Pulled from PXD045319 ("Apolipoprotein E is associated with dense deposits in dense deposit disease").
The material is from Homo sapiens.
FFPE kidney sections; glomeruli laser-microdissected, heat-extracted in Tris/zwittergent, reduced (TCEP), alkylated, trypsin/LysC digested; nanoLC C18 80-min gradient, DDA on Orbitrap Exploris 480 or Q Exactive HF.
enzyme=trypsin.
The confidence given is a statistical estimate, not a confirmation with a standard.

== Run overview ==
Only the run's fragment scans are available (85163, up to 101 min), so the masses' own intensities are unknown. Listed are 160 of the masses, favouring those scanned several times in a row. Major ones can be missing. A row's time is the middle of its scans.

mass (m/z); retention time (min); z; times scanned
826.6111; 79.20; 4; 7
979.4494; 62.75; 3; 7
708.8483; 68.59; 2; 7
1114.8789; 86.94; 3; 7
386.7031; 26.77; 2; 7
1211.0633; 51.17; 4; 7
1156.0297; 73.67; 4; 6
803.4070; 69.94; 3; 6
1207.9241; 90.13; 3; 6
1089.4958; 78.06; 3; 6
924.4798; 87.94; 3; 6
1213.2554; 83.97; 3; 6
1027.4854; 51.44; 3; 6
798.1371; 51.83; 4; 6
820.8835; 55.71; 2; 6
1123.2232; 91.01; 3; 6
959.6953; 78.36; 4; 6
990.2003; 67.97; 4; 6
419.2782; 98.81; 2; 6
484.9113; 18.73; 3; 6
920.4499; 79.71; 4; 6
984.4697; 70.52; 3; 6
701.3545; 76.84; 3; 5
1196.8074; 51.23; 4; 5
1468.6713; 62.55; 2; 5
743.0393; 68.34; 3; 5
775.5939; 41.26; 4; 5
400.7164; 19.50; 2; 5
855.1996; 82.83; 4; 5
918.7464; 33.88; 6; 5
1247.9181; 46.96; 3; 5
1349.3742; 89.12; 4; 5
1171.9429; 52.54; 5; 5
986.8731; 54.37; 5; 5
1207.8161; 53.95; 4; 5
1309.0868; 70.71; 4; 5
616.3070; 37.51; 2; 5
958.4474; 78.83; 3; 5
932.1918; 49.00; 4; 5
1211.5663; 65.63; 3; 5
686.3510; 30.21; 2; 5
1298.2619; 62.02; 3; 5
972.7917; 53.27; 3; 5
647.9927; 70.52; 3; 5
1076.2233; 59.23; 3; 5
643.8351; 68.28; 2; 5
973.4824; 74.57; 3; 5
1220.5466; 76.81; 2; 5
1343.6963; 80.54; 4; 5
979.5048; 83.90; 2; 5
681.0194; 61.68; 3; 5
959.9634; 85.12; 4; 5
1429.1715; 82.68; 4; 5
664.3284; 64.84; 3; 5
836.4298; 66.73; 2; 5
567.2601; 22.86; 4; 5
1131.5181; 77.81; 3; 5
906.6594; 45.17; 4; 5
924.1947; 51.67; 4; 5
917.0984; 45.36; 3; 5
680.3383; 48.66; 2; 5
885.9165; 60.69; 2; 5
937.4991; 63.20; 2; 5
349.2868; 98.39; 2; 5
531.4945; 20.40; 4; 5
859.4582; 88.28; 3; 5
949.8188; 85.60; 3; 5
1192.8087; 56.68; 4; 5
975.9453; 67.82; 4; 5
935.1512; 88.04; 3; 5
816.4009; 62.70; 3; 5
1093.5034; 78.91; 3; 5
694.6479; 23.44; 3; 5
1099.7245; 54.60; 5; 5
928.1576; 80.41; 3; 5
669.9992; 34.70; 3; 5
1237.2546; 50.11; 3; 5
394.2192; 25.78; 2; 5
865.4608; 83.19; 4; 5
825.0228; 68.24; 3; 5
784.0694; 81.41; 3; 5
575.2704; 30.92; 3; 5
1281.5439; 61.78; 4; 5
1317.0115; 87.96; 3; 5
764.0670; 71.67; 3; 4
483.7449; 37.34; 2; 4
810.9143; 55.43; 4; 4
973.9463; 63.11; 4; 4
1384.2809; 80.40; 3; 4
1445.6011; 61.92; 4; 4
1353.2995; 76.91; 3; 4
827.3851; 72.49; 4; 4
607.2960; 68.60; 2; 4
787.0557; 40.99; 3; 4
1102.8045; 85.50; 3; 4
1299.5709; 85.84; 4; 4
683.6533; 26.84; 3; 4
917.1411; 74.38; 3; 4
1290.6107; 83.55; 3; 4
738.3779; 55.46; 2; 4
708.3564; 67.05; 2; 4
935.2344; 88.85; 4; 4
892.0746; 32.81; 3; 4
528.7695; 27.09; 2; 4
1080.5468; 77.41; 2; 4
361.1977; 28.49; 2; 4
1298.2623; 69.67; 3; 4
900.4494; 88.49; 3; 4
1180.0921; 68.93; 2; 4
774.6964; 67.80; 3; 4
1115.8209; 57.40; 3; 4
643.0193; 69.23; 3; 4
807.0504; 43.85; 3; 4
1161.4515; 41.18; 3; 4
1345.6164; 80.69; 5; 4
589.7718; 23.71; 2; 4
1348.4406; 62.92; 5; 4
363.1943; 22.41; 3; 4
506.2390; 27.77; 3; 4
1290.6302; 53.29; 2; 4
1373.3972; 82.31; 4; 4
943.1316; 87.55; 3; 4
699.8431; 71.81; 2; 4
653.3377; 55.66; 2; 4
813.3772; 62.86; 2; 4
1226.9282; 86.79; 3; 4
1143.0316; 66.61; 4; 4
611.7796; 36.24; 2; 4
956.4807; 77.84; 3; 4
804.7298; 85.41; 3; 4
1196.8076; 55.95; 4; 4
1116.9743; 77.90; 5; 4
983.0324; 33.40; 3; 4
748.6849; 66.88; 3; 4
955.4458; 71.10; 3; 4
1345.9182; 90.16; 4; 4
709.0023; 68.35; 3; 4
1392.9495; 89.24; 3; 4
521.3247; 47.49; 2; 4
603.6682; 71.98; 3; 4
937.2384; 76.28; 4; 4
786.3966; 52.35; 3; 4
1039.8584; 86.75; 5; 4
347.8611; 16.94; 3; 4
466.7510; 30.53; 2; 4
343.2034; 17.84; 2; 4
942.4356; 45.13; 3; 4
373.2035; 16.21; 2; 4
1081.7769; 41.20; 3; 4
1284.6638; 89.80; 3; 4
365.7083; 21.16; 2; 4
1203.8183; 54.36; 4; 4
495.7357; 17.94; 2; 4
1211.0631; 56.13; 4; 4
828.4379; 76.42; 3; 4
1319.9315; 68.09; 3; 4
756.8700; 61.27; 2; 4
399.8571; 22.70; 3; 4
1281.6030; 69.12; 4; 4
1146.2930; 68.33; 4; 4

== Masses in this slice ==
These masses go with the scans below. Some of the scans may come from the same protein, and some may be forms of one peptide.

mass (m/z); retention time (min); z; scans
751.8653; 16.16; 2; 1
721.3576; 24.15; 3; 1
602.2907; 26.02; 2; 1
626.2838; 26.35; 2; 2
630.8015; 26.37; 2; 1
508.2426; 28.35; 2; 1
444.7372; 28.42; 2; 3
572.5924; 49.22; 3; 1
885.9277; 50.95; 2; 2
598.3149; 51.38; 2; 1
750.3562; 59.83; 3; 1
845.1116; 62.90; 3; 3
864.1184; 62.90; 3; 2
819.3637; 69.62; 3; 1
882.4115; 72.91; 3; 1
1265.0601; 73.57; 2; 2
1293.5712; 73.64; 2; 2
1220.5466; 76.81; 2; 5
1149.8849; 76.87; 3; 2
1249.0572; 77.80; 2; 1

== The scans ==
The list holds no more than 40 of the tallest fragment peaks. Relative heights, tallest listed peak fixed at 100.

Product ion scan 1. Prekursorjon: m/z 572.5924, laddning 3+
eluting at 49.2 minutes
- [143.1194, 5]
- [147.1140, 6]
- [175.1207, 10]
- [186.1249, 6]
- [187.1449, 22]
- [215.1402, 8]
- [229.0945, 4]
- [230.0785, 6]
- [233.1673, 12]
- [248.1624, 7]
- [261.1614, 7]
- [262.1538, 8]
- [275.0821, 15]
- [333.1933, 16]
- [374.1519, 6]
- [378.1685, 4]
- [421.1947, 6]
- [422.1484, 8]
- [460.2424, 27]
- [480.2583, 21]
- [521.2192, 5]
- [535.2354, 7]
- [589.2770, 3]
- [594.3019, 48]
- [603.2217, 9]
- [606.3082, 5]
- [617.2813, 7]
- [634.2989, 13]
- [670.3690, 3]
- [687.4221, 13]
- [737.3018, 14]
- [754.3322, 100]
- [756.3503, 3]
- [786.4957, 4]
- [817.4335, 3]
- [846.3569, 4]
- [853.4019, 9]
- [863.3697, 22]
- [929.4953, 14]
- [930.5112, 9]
Best hit: LFC(+57.02)NVNDVC(+57.02)NFASR - near certain
From: Collagen alpha-3(IV) chain (COL4A3, Q01955)
Peak identities:
- y(1), 175.1207
- ND internal, 230.0785
- a(2), 233.1673
- b(2), 261.1614
- y(2), 262.1538
- C(+57.02)N internal, 275.0821
- y(3), 333.1933
- C(+57.02)NV internal, 374.1519
- b(3), 421.1947
- FC(+57.02)N internal, 422.1484
- y(4), 480.2583
- FC(+57.02)NV internal, 521.2192
- b(4), 535.2354
- y(5), 594.3019
- a(5), 606.3082
- b(5)-NH3, 617.2813
- b(5), 634.2989
- y(6)-NH3, 737.3018
- y(6), 754.3322
- b(7)-NH3, 846.3569
- y(7), 853.4019
- b(7), 863.3697

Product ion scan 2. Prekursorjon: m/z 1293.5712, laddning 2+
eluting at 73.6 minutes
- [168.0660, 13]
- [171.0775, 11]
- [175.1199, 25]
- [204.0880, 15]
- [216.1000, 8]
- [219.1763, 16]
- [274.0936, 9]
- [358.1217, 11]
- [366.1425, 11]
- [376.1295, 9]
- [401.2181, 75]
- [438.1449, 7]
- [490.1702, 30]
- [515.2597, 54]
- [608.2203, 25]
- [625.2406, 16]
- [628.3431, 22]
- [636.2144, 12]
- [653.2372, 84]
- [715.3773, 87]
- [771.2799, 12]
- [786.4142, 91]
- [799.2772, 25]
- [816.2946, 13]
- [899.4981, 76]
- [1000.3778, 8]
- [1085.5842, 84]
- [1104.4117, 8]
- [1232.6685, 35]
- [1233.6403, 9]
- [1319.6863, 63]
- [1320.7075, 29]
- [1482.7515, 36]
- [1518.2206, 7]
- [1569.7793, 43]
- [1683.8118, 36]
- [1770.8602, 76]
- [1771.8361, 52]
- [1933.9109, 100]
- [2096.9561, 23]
Best hit: (+57.02)-GTC(+57.02)NYYSNSYSFWLASLNPER - toss-up
From: Collagen alpha-3(IV) chain (COL4A3, Q01955), if the peptide is right
Peak identities:
- y(1), 175.1199
- b(2), 216.1000
- b(3)-H2O, 358.1217
- b(3), 376.1295
- y(3), 401.2181
- C(+57.02)NY internal, 438.1449
- b(4), 490.1702
- y(4), 515.2597
- a(5), 625.2406
- y(5), 628.3431
- b(5)-NH3, 636.2144
- b(5), 653.2372
- y(6), 715.3773
- y(7), 786.4142
- b(6)-NH3, 799.2772
- b(6), 816.2946
- y(8), 899.4981
- y(9), 1085.5842
- b(9), 1104.4117
- y(11), 1319.6863
- y(12), 1482.7515
- y(13), 1569.7793
- y(14), 1683.8118
- y(15), 1770.8602
- y(16), 1933.9109
- y(17), 2096.9561

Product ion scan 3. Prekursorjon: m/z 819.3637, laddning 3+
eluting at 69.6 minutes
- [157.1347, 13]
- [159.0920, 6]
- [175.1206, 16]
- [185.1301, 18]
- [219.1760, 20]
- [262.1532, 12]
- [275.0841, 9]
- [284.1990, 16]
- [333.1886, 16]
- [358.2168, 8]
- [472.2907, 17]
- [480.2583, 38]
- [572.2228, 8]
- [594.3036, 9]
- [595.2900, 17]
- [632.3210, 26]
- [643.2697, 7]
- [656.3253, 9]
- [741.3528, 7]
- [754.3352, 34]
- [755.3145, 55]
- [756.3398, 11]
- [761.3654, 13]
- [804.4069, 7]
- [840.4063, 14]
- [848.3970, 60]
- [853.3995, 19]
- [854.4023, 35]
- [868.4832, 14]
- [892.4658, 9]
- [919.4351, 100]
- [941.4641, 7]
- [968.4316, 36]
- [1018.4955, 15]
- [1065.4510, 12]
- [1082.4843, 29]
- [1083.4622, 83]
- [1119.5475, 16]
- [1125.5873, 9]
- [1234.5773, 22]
Against scan 1, the neutral mass is about 740.31 Da heavier. Recurring here: scan 1's y(1), y(2), y(3), y(4), y(5), y(6) and y(7).
Best hit: FTTM(+15.99)PFLFC(+57.02)NVNDVC(+57.02)NFASR - toss-up; else FTTMP(+15.99)FLFC(+57.02)NVNDVC(+57.02)NFASR - long shot
These differ only in where the modification sits.
From: Collagen alpha-3(IV) chain (COL4A3, Q01955), if the peptide is right
Peak identities (best match):
- y(1), 175.1206
- y(2), 262.1532
- y(3), 333.1886
- PFL internal, 358.2168
- y(4), 480.2583
- y(5), 594.3036
- y(6), 754.3352
- y(7), 853.3995
- b(7), 854.4023
- y(8), 968.4316
- y(9)-NH3, 1065.4510
- y(9), 1082.4843

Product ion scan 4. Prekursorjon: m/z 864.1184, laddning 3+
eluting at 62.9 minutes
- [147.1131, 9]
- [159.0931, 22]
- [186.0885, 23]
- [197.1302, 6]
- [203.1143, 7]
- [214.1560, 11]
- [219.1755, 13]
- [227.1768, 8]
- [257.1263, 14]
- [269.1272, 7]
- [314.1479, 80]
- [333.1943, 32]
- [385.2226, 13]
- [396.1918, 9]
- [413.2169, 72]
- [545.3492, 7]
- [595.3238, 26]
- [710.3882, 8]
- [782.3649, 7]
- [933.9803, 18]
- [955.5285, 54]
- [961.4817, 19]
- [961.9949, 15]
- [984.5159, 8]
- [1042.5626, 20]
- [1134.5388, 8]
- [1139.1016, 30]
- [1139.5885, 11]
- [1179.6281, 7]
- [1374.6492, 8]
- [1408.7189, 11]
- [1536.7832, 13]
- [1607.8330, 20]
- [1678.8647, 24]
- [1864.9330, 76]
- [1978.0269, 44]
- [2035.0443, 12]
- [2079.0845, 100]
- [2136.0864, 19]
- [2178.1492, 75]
Best hit: (+57.02)-AGQVVTIWAAGAGATHSPPTDLVWK - likely
From: Prelamin-A/C (LMNA, P02545), if the peptide is right
Peak identities:
- y(1), 147.1131
- Imm-W, 159.0931
- b(2), 186.0885
- AGAG internal, 257.1263
- b(3), 314.1479
- y(2), 333.1943
- a(4), 385.2226
- b(4)-NH3, 396.1918
- b(4), 413.2169
- y(4), 545.3492
- b(6)-H2O, 595.3238
- y(8), 955.5285
- y(9), 1042.5626
- y(22)++, 1139.1016
- y(10), 1179.6281
- y(13), 1408.7189
- y(15), 1536.7832
- y(16), 1607.8330
- y(17), 1678.8647
- y(18), 1864.9330
- y(19), 1978.0269
- y(20), 2079.0845
- y(21), 2178.1492

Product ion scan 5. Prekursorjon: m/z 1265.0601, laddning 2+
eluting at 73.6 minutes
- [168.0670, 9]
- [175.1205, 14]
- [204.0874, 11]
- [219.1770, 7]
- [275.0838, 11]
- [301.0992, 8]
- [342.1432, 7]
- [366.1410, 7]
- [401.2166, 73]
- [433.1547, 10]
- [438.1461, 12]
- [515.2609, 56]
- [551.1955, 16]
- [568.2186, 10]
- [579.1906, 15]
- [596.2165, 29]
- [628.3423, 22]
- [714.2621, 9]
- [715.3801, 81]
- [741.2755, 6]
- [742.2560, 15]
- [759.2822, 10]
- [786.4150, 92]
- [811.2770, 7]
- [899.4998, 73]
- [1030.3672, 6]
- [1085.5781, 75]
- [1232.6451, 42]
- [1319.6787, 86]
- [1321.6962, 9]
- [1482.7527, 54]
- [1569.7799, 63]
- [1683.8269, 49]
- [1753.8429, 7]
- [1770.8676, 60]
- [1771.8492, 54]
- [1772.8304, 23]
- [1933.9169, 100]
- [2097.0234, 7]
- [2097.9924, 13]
Best hit: GTC(+57.02)NYYSNSYSFWLASLNPER - near certain
From: Collagen alpha-3(IV) chain (COL4A3, Q01955)
Peak identities:
- y(1), 175.1205
- C(+57.02)N internal, 275.0838
- b(3)-H2O, 301.0992
- y(3), 401.2166
- b(4), 433.1547
- C(+57.02)NY internal, 438.1461
- y(4), 515.2609
- a(5), 568.2186
- b(5)-NH3, 579.1906
- b(5), 596.2165
- y(5), 628.3423
- y(6), 715.3801
- b(6)-H2O, 741.2755
- b(6)-NH3, 742.2560
- b(6), 759.2822
- y(7), 786.4150
- y(8), 899.4998
- b(9)-NH3, 1030.3672
- y(9), 1085.5781
- y(10), 1232.6451
- y(11), 1319.6787
- y(12), 1482.7527
- y(13), 1569.7799
- y(14), 1683.8269
- y(15)-NH3, 1753.8429
- y(15), 1770.8676
- y(16), 1933.9169

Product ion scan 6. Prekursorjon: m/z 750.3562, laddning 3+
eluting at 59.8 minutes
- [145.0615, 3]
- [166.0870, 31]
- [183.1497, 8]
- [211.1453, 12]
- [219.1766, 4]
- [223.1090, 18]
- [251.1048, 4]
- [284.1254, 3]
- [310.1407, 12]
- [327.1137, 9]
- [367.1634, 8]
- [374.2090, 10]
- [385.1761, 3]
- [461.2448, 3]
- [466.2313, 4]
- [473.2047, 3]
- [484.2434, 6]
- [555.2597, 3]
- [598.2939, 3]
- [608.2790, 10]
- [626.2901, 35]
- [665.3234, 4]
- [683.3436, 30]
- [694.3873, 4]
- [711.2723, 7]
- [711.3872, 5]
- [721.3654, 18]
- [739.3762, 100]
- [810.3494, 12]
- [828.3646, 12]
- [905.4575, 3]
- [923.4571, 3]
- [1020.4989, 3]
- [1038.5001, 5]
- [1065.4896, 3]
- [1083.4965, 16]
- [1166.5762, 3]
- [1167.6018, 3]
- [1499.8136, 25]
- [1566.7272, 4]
Best hit: HSQTTAIPSC(+57.02)PEGTVPLYSGF - near certain
From: Collagen alpha-3(IV) chain (COL4A3, Q01955)
Peak identities:
- SG internal, 145.0615
- y(1), 166.0870
- IP-CO internal, 183.1497
- IP internal, 211.1453
- y(2), 223.1090
- YS internal, 251.1048
- PEG internal, 284.1254
- y(3), 310.1407
- PLY internal, 374.2090
- PEGT internal, 385.1761
- PLYS internal, 461.2448
- y(4), 473.2047
- PEGTV internal, 484.2434
- b(5), 555.2597
- a(6), 598.2939
- b(6)-H2O, 608.2790
- b(6), 626.2901
- y(6), 683.3436
- b(7)-H2O, 721.3654
- b(7), 739.3762
- b(9)-H2O, 905.4575
- b(9), 923.4571
- b(10)-H2O, 1065.4896
- b(10), 1083.4965
- y(11), 1166.5762
- b(15), 1566.7272

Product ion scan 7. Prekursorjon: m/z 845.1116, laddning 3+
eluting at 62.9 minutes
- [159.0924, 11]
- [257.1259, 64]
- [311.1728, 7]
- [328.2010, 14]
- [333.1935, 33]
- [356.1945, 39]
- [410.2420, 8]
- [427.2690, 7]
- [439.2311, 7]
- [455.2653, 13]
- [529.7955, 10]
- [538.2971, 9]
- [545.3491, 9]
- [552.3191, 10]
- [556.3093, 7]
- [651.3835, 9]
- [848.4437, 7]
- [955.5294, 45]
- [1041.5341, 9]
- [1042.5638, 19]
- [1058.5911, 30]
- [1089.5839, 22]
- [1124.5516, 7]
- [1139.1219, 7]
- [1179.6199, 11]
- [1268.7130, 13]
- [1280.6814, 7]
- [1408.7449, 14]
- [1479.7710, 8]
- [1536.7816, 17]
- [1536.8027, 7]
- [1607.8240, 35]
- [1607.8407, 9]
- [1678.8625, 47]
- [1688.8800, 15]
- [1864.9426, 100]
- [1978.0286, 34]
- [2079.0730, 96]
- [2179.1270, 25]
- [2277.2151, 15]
Best hit: AGQVVTIWAAGAGATHSPPTDLVWK - near certain
From: Prelamin-A/C (LMNA, P02545)
Peak identities:
- Imm-W, 159.0924
- b(3), 257.1259
- a(4), 328.2010
- y(2), 333.1935
- b(4), 356.1945
- a(5), 427.2690
- b(5), 455.2653
- b(6)-H2O, 538.2971
- y(4), 545.3491
- b(6), 556.3093
- b(7)-H2O, 651.3835
- y(8), 955.5294
- y(9), 1042.5638
- y(21)++, 1089.5839
- y(22)++, 1139.1219
- y(10), 1179.6199
- y(11), 1280.6814
- y(13), 1408.7449
- y(14), 1479.7710
- y(15), 1536.7816
- y(16), 1607.8240
- y(17), 1678.8625
- y(18), 1864.9426
- y(19), 1978.0286
- y(20), 2079.0730
- y(22), 2277.2151

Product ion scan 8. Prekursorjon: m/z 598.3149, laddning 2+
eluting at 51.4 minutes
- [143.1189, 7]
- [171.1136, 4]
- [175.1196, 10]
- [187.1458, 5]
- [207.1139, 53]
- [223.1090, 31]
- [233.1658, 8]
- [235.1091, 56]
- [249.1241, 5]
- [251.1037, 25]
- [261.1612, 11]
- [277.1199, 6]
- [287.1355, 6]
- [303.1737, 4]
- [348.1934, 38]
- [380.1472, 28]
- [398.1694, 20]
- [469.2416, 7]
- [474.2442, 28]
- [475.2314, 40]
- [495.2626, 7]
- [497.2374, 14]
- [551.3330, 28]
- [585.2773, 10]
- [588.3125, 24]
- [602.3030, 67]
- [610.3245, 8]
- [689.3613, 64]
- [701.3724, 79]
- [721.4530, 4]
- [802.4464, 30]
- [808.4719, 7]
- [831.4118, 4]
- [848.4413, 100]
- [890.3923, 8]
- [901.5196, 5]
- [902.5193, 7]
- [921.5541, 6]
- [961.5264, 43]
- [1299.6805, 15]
Best hit: SFLFVQGNQR - near certain
From: Collagen alpha-3(IV) chain (COL4A3, Q01955)
Peak identities:
- y(1), 175.1196
- a(2), 207.1139
- FL-CO internal, 233.1658
- b(2), 235.1091
- FL internal, 261.1612
- b(3), 348.1934
- y(4), 474.2442
- b(4), 495.2626
- y(5)-NH3, 585.2773
- y(5), 602.3030
- y(6), 701.3724
- y(7)-NH3, 831.4118
- y(7), 848.4413
- y(8), 961.5264

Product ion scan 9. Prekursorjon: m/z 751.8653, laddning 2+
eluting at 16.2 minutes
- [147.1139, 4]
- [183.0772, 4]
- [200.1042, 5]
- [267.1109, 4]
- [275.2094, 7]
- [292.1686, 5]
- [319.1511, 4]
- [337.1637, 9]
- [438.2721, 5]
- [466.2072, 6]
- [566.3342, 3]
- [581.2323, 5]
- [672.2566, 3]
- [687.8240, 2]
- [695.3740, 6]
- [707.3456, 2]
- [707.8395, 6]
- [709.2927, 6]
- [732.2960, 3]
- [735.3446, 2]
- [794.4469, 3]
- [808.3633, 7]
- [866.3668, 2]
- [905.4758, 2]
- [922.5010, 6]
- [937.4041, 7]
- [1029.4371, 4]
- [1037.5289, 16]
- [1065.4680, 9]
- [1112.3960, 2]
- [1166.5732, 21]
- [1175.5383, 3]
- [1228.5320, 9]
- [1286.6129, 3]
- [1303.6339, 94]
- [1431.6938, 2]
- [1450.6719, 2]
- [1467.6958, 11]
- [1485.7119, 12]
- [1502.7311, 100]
Best hit: AQHEDQVEQYKK - near certain
From: Prelamin-A/C (LMNA, P02545)
Peak identities:
- y(1), 147.1139
- b(2)-NH3, 183.0772
- b(2), 200.1042
- HE internal, 267.1109
- y(2), 275.2094
- YK internal, 292.1686
- b(3)-H2O, 319.1511
- b(3), 337.1637
- y(3), 438.2721
- b(4), 466.2072
- y(4), 566.3342
- b(5), 581.2323
- y(5), 695.3740
- y(11)-H2O++, 707.3456
- y(11)-NH3++, 707.8395
- b(6), 709.2927
- y(6), 794.4469
- b(7), 808.3633
- y(7)-NH3, 905.4758
- y(7), 922.5010
- b(8), 937.4041
- y(8), 1037.5289
- b(9), 1065.4680
- y(9), 1166.5732
- b(10), 1228.5320
- y(10)-NH3, 1286.6129
- y(10), 1303.6339
- y(11), 1431.6938
- parent, 1502.7311

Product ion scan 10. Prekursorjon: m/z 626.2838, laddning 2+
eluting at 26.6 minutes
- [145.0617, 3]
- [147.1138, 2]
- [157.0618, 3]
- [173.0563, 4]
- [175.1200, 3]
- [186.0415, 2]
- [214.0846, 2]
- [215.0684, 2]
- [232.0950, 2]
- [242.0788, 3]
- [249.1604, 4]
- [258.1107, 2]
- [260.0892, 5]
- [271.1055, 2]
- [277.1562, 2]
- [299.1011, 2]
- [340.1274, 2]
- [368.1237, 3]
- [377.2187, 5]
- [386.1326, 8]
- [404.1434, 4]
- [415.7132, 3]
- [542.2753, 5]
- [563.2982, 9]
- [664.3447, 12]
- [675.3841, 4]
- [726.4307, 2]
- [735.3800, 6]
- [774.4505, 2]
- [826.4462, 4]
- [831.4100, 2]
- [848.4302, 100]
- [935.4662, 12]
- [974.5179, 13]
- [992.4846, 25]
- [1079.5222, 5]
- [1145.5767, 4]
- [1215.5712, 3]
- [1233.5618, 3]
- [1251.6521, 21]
Best hit: GDSGSP(+15.99)ATWTTR - very likely
From: Collagen alpha-3(IV) chain (COL4A3, Q01955)
Peak identities:
- a(2), 145.0617
- b(2), 173.0563
- y(1), 175.1200
- a(3), 232.0950
- b(3)-H2O, 242.0788
- GSP(+15.99) internal, 258.1107
- b(3), 260.0892
- b(4)-H2O, 299.1011
- y(3), 377.2187
- b(5)-H2O, 386.1326
- b(5), 404.1434
- y(7)-H2O++, 415.7132
- y(4), 563.2982
- y(5), 664.3447
- y(6), 735.3800
- y(7)-NH3, 831.4100
- y(7), 848.4302
- y(8), 935.4662
- y(9), 992.4846
- y(10), 1079.5222

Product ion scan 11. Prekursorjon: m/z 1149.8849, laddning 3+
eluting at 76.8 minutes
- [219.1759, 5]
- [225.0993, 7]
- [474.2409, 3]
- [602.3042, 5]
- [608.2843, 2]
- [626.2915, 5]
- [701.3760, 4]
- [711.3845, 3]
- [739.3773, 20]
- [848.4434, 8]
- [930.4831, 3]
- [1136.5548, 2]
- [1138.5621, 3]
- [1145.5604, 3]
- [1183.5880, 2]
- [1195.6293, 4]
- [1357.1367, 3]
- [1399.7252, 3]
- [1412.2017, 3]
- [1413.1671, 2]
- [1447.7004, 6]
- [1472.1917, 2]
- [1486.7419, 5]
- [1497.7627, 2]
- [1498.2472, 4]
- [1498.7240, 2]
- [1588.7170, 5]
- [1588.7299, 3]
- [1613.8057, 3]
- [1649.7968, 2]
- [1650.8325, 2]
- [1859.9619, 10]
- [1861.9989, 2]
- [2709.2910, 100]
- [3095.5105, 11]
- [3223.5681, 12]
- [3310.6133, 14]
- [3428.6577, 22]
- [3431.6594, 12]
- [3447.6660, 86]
Best hit: HSQTTAIPSC(+57.02)PEGTVPLYSGFSFLFVQGNQR and a sodium ion in place of a proton (+21.982 Da), position not fixed by the fragments - toss-up
From: Collagen alpha-3(IV) chain (COL4A3, Q01955), if the peptide is right
Peak identities:
- b(2), 225.0993
- y(4), 474.2409
- y(5), 602.3042
- b(6)-H2O, 608.2843
- b(6), 626.2915
- y(6), 701.3760
- a(7), 711.3845
- b(7), 739.3773
- y(7), 848.4434
- y(16)++, 930.4831
- y(10), 1195.6293
- y(12), 1399.7252
- y(13), 1486.7419
- b(15), 1588.7170
- y(14), 1649.7968
- y(16), 1859.9619
- y(24), 2709.2910
- y(28), 3095.5105
- y(29), 3223.5681
- y(30), 3310.6133
- parent, 3447.6660

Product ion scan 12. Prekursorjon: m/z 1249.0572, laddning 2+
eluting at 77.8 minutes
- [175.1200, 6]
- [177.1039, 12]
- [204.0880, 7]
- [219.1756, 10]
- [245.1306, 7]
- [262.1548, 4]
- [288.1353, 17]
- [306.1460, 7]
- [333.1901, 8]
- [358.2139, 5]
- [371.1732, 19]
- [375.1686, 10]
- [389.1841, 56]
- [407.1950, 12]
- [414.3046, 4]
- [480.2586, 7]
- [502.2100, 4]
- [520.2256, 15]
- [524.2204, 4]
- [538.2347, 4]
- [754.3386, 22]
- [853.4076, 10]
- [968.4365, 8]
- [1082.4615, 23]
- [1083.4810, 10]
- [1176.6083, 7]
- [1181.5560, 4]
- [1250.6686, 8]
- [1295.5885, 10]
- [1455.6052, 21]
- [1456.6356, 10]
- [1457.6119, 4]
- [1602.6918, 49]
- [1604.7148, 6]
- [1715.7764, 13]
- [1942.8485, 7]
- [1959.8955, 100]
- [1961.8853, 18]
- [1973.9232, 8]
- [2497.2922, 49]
Relative to scan 1, this peptide measures about 781.34 Da heavier. The peaks in common include that scan's y(1), y(2), y(3), y(4), y(6) and y(7).
Best hit: (+57.02)-FTTMPFLFC(+57.02)NVNDVC(+57.02)NFASR - likely
From: Collagen alpha-3(IV) chain (COL4A3, Q01955), if the peptide is right
Peak identities:
- y(1), 175.1200
- a(1), 177.1039
- y(2)-NH3, 245.1306
- y(2), 262.1548
- b(2)-H2O, 288.1353
- b(2), 306.1460
- y(3), 333.1901
- PFL internal, 358.2139
- b(3)-H2O, 389.1841
- b(3), 407.1950
- y(4), 480.2586
- b(4)-H2O, 520.2256
- b(4), 538.2347
- y(6), 754.3386
- y(7), 853.4076
- y(8), 968.4365
- y(9), 1082.4615
- y(10), 1181.5560
- y(11), 1295.5885
- y(12), 1455.6052
- y(13), 1602.6918
- y(14), 1715.7764
- y(16)-NH3, 1942.8485
- y(16), 1959.8955

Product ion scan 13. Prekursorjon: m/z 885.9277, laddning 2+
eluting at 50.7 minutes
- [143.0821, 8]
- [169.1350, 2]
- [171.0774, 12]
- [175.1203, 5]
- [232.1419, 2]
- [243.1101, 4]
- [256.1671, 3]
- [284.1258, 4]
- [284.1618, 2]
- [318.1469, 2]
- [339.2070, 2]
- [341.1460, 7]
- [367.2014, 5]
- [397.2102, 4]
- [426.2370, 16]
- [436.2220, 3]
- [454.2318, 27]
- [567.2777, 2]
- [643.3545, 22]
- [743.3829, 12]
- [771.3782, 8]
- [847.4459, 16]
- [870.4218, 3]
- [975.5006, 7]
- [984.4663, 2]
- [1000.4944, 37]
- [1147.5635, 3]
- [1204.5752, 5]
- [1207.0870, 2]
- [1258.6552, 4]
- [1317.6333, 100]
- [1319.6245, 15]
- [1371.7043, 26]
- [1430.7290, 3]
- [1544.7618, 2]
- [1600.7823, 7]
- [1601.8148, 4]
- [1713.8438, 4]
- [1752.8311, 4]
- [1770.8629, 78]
Best hit: GP(+15.99)P(+15.99)GLP(+15.99)GFP(+15.99)GSP(+15.99)GPMGIR - toss-up; else GP(+15.99)P(+15.99)GLP(+15.99)GFP(+15.99)GSPGPM(+15.99)GIR - long shot
These differ only in where the modification sits.
From: Collagen alpha-3(IV) chain (COL4A3, Q01955), if the peptide is right
Peak identities (best match):
- a(2), 143.0821
- b(2), 171.0774
- y(1), 175.1203
- b(3), 284.1258
- P(+15.99)GL internal, 284.1618
- P(+15.99)GF internal, 318.1469
- b(4), 341.1460
- P(+15.99)P(+15.99)GL internal, 397.2102
- a(5), 426.2370
- b(5)-H2O, 436.2220
- b(5), 454.2318
- b(6), 567.2777
- y(7), 743.3829
- b(8), 771.3782
- y(9)-NH3, 870.4218
- y(10), 1000.4944
- y(11), 1147.5635
- y(12), 1204.5752
- y(13), 1317.6333
- y(14), 1430.7290
- y(16), 1600.7823
- y(17), 1713.8438
- parent, 1770.8629

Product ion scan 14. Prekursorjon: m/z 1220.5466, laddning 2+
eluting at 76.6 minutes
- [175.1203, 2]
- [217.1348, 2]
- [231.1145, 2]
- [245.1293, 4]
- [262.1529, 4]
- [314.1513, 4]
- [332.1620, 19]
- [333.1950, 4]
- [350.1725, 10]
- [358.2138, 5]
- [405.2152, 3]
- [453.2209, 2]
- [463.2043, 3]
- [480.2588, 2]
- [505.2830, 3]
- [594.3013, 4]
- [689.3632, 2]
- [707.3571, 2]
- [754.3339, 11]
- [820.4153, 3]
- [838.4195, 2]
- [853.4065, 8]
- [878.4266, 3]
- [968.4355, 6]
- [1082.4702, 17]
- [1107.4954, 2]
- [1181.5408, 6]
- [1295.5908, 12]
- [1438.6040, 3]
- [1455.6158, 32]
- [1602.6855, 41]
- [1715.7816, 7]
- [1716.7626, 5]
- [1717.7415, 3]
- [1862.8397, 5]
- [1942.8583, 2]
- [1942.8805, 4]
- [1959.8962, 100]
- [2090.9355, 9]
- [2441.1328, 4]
Against scan 1, this peptide measures about 724.32 Da heavier. Recurring here: that scan's y(1), y(2), y(4), y(5), y(6) and y(7).
Best hit: FTTMPFLFC(+57.02)NVNDVC(+57.02)NFASR - near certain
From: Collagen alpha-3(IV) chain (COL4A3, Q01955)
Peak identities:
- y(1), 175.1203
- b(2)-H2O, 231.1145
- y(2)-NH3, 245.1293
- y(2), 262.1529
- b(3)-H2O, 332.1620
- b(3), 350.1725
- PFL internal, 358.2138
- b(4)-H2O, 463.2043
- y(4), 480.2588
- PFLF internal, 505.2830
- y(5), 594.3013
- y(6), 754.3339
- b(7)-H2O, 820.4153
- b(7), 838.4195
- y(7), 853.4065
- y(8), 968.4355
- y(9), 1082.4702
- y(10), 1181.5408
- y(11), 1295.5908
- y(12)-NH3, 1438.6040
- y(12), 1455.6158
- y(13), 1602.6855
- y(14), 1715.7816
- y(15), 1862.8397
- b(16)-H2O, 1942.8583
- y(16), 1959.8962
- y(17), 2090.9355

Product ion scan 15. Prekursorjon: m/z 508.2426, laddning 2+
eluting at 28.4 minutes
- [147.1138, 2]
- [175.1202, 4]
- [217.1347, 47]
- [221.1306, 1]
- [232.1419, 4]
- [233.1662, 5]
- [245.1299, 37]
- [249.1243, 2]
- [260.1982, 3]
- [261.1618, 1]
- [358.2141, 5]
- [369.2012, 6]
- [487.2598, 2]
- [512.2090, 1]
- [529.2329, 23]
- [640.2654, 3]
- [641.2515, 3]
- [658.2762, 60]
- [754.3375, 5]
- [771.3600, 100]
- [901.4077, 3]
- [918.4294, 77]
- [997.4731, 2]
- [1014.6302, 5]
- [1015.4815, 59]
Best hit: PFIEC(+57.02)HGR - toss-up; else PFLEC(+57.02)HGR - toss-up
I/L variants: identical fragment masses.
From: Collagen alpha-3(IV) chain (COL4A3, Q01955) (or a close relative)
Peak identities (best match):
- y(1), 175.1202
- a(2), 217.1347
- y(2), 232.1419
- FI-CO internal, 233.1662
- b(2), 245.1299
- FI internal, 261.1618
- b(3), 358.2141
- y(3), 369.2012
- b(4), 487.2598
- y(4)-NH3, 512.2090
- y(4), 529.2329
- y(5)-H2O, 640.2654
- y(5)-NH3, 641.2515
- y(5), 658.2762
- y(6)-NH3, 754.3375
- y(6), 771.3600
- y(7)-NH3, 901.4077
- y(7), 918.4294
- parent, 1015.4815

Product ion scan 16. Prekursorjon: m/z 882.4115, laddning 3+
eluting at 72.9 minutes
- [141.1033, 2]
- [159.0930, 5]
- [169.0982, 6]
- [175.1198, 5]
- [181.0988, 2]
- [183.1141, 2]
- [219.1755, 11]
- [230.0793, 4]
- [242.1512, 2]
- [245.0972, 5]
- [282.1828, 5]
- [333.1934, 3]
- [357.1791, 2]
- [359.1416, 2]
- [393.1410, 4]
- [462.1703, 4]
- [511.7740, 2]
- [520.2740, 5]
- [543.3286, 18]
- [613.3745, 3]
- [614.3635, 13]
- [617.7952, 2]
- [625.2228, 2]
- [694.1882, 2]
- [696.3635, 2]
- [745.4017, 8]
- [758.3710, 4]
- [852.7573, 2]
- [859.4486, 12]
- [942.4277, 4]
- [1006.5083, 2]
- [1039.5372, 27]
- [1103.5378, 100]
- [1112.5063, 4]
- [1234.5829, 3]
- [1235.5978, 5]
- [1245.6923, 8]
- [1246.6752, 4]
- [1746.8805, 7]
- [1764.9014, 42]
Best hit: NDYSYWLSTPALMPM(+15.99)NMAPITGR - near certain
From: Collagen alpha-3(IV) chain (COL4A3, Q01955)
Peak identities:
- PA-CO internal, 141.1033
- Imm-W, 159.0930
- PA internal, 169.0982
- y(1), 175.1198
- b(2), 230.0793
- PM(+15.99) internal, 245.0972
- PAL internal, 282.1828
- y(3), 333.1934
- STPA internal, 357.1791
- PM(+15.99)N internal, 359.1416
- b(3), 393.1410
- b(4)-H2O, 462.1703
- y(5), 543.3286
- y(6), 614.3635
- y(11)++, 617.7952
- b(5)-H2O, 625.2228
- y(7), 745.4017
- y(14)++, 758.3710
- y(8), 859.4486
- y(10)-CH4SO, 1039.5372
- y(10), 1103.5378
- y(11), 1234.5829

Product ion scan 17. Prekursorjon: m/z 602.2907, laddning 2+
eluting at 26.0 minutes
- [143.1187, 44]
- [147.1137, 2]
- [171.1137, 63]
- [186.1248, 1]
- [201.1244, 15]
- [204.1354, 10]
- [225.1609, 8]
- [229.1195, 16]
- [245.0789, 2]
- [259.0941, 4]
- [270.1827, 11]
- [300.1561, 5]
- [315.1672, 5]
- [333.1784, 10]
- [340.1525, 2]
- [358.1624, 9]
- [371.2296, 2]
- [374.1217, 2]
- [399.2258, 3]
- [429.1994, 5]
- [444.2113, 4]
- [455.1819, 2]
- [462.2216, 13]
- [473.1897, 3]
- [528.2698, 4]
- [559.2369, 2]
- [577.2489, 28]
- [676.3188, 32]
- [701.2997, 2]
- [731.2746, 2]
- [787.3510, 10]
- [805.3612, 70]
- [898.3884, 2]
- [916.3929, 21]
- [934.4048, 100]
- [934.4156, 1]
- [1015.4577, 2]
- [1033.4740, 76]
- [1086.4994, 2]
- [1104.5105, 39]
Best hit: VAVEEVDEEGK - near certain
From: Prelamin-A/C (LMNA, P02545)
Peak identities:
- a(2), 143.1187
- y(1), 147.1137
- b(2), 171.1137
- y(2)-H2O, 186.1248
- VE-CO internal, 201.1244
- y(2), 204.1354
- VE internal, 229.1195
- DE internal, 245.0789
- EE internal, 259.0941
- b(3), 270.1827
- AVE internal, 300.1561
- y(3)-H2O, 315.1672
- y(3), 333.1784
- VEE-H2O internal, 340.1525
- VEE internal, 358.1624
- a(4), 371.2296
- DEE internal, 374.1217
- b(4), 399.2258
- AVEE internal, 429.1994
- y(4)-H2O, 444.2113
- y(4), 462.2216
- EEVD internal, 473.1897
- b(5), 528.2698
- y(5)-H2O, 559.2369
- y(5), 577.2489
- y(6), 676.3188
- y(7)-H2O, 787.3510
- y(7), 805.3612
- y(8)-H2O, 916.3929
- y(8), 934.4048
- y(9)-H2O, 1015.4577
- y(9), 1033.4740
- y(10)-H2O, 1086.4994
- y(10), 1104.5105

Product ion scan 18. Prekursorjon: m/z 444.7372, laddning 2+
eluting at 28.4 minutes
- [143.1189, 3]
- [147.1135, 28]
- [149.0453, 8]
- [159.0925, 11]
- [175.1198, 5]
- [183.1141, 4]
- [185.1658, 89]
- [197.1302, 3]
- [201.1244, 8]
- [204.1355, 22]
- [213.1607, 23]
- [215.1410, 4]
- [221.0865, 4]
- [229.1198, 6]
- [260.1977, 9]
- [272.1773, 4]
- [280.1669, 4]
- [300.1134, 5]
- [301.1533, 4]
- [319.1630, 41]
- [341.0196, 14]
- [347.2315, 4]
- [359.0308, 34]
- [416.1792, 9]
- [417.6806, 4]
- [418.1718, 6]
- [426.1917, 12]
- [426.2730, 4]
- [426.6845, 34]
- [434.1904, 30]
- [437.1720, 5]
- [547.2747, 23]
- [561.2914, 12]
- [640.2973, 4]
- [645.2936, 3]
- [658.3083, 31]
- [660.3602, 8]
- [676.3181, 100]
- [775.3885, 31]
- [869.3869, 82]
Best hit: LVEIDN(+0.98)GK - near certain
From: Prelamin-A/C (LMNA, P02545)
Peak identities:
- y(1), 147.1135
- a(2), 185.1658
- VE-CO internal, 201.1244
- y(2), 204.1355
- b(2), 213.1607
- VE internal, 229.1198
- y(3)-H2O, 301.1533
- y(3), 319.1630
- y(4)-H2O, 416.1792
- y(4), 434.1904
- y(5), 547.2747
- y(6)-H2O, 658.3083
- y(6), 676.3181
- y(7), 775.3885

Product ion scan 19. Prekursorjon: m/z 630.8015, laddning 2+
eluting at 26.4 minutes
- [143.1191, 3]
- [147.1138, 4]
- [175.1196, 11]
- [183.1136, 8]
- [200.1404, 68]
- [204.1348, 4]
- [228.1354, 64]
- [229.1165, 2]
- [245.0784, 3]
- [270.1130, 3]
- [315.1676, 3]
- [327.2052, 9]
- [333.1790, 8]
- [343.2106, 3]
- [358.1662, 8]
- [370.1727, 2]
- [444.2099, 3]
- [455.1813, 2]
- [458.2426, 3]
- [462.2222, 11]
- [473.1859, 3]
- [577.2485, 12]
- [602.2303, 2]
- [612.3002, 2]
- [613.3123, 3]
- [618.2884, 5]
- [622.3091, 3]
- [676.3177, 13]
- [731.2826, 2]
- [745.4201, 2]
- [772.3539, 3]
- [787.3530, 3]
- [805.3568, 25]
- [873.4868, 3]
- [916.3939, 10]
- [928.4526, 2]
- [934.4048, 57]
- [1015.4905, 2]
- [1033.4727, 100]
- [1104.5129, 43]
Against scan 17, the neutral mass is about 57.02 Da heavier. Recurring here: that scan's y(3), y(4), y(5), y(6), y(7), y(8), y(9) and y(10). Shifted by that mass: that scan's b(2) to 228.1354, b(3) to 327.2052.
Best hit: (+57.02)-VAVEEVDEEGK - likely
From: Prelamin-A/C (LMNA, P02545), if the peptide is right
Peak identities:
- y(1), 147.1138
- a(2), 200.1404
- y(2), 204.1348
- b(2), 228.1354
- DE internal, 245.0784
- y(3)-H2O, 315.1676
- b(3), 327.2052
- y(3), 333.1790
- y(4)-H2O, 444.2099
- y(4), 462.2222
- y(5), 577.2485
- y(6), 676.3177
- y(7)-H2O, 787.3530
- y(7), 805.3568
- y(8)-H2O, 916.3939
- y(8), 934.4048
- y(9), 1033.4727
- y(10), 1104.5129

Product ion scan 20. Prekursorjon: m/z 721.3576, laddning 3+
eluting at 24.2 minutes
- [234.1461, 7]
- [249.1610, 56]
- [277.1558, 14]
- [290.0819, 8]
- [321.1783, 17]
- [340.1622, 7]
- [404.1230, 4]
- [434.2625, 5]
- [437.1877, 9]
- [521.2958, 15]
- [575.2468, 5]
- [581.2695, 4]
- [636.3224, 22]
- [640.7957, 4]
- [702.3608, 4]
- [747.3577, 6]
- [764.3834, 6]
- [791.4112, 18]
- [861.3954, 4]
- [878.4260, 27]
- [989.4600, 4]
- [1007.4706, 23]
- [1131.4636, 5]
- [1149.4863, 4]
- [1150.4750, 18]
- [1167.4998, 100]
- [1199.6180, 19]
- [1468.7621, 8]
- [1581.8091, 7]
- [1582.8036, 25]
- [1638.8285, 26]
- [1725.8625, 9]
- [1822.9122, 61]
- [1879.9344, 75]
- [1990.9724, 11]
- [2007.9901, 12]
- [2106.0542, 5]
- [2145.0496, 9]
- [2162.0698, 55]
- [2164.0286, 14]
Best hit: GPQGPSGP(+15.99)P(+15.99)GVP(+15.99)GSP(+15.99)GSSRPGLR - long shot; else GPQGPSGP(+15.99)P(+15.99)GVPGSP(+15.99)GSSRP(+15.99)GLR - long shot; else GPQGPSGP(+15.99)P(+15.99)GVP(+15.99)GSPGSSRP(+15.99)GLR - long shot
These differ only in where the modification sits.
From: Collagen alpha-3(IV) chain (COL4A3, Q01955), if the peptide is right
Peak identities (best match):
- b(4), 340.1622
- b(7), 581.2695
- y(16)++, 791.4112
- y(12), 1199.6180
- y(15), 1468.7621
- y(16), 1581.8091
- y(17), 1638.8285
- y(18), 1725.8625
- y(19), 1822.9122
- y(20), 1879.9344
- y(21)-NH3, 1990.9724
- y(21), 2007.9901
- parent, 2162.0698

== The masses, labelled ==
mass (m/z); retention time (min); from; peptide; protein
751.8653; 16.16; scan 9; AQHEDQVEQYKK; LMNA
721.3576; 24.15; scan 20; GPQGPSGP(+15.99)P(+15.99)GVP(+15.99)GSP(+15.99)GSSRPGLR (only a guess); COL4A3, if the peptide is right
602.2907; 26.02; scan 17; VAVEEVDEEGK; LMNA
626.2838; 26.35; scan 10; GDSGSP(+15.99)ATWTTR; COL4A3
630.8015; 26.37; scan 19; (+57.02)-VAVEEVDEEGK (uncertain); LMNA, if the peptide is right
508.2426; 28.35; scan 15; PFIEC(+57.02)HGR (I or L uncertain); COL4A3 (or a close relative)
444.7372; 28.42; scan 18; LVEIDN(+0.98)GK; LMNA
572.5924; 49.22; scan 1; LFC(+57.02)NVNDVC(+57.02)NFASR; COL4A3
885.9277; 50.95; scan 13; GP(+15.99)P(+15.99)GLP(+15.99)GFP(+15.99)GSP(+15.99)GPMGIR (uncertain); COL4A3, if the peptide is right
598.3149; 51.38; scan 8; SFLFVQGNQR; COL4A3
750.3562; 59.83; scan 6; HSQTTAIPSC(+57.02)PEGTVPLYSGF; COL4A3
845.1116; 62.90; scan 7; AGQVVTIWAAGAGATHSPPTDLVWK; LMNA
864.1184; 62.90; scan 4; (+57.02)-AGQVVTIWAAGAGATHSPPTDLVWK (uncertain); LMNA, if the peptide is right
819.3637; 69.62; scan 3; FTTM(+15.99)PFLFC(+57.02)NVNDVC(+57.02)NFASR (uncertain); COL4A3, if the peptide is right
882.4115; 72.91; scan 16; NDYSYWLSTPALMPM(+15.99)NMAPITGR; COL4A3
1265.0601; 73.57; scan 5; GTC(+57.02)NYYSNSYSFWLASLNPER; COL4A3
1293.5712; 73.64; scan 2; (+57.02)-GTC(+57.02)NYYSNSYSFWLASLNPER (uncertain); COL4A3, if the peptide is right
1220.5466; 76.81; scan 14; FTTMPFLFC(+57.02)NVNDVC(+57.02)NFASR; COL4A3
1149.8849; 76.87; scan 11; HSQTTAIPSC(+57.02)PEGTVPLYSGFSFLFVQGNQR plus a sodium ion in place of a proton (+21.982 Da), site not determined (only a guess); COL4A3, if the peptide is right
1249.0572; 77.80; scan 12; (+57.02)-FTTMPFLFC(+57.02)NVNDVC(+57.02)NFASR (uncertain); COL4A3, if the peptide is right

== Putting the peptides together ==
- Scans 1, 5, 6, 8, 10, 14, 15 and 16: 8 peptides of Collagen alpha-3(IV) chain (COL4A3, Q01955). These scans cover residues 1433-1444, 1451-1481, 1497-1539 and 1612-1640 of its 1670 residues. 1 of the peptides could also come from a close relative. Scans 2, 3, 11, 12, 13 and 20 may belong here too.
- Scans 7, 9, 17 and 18: 4 peptides of Prelamin-A/C (LMNA, P02545). These scans cover residues 226-233, 250-261, 440-450 and 491-515 of its 664 residues. Scans 4 and 19 may belong here too.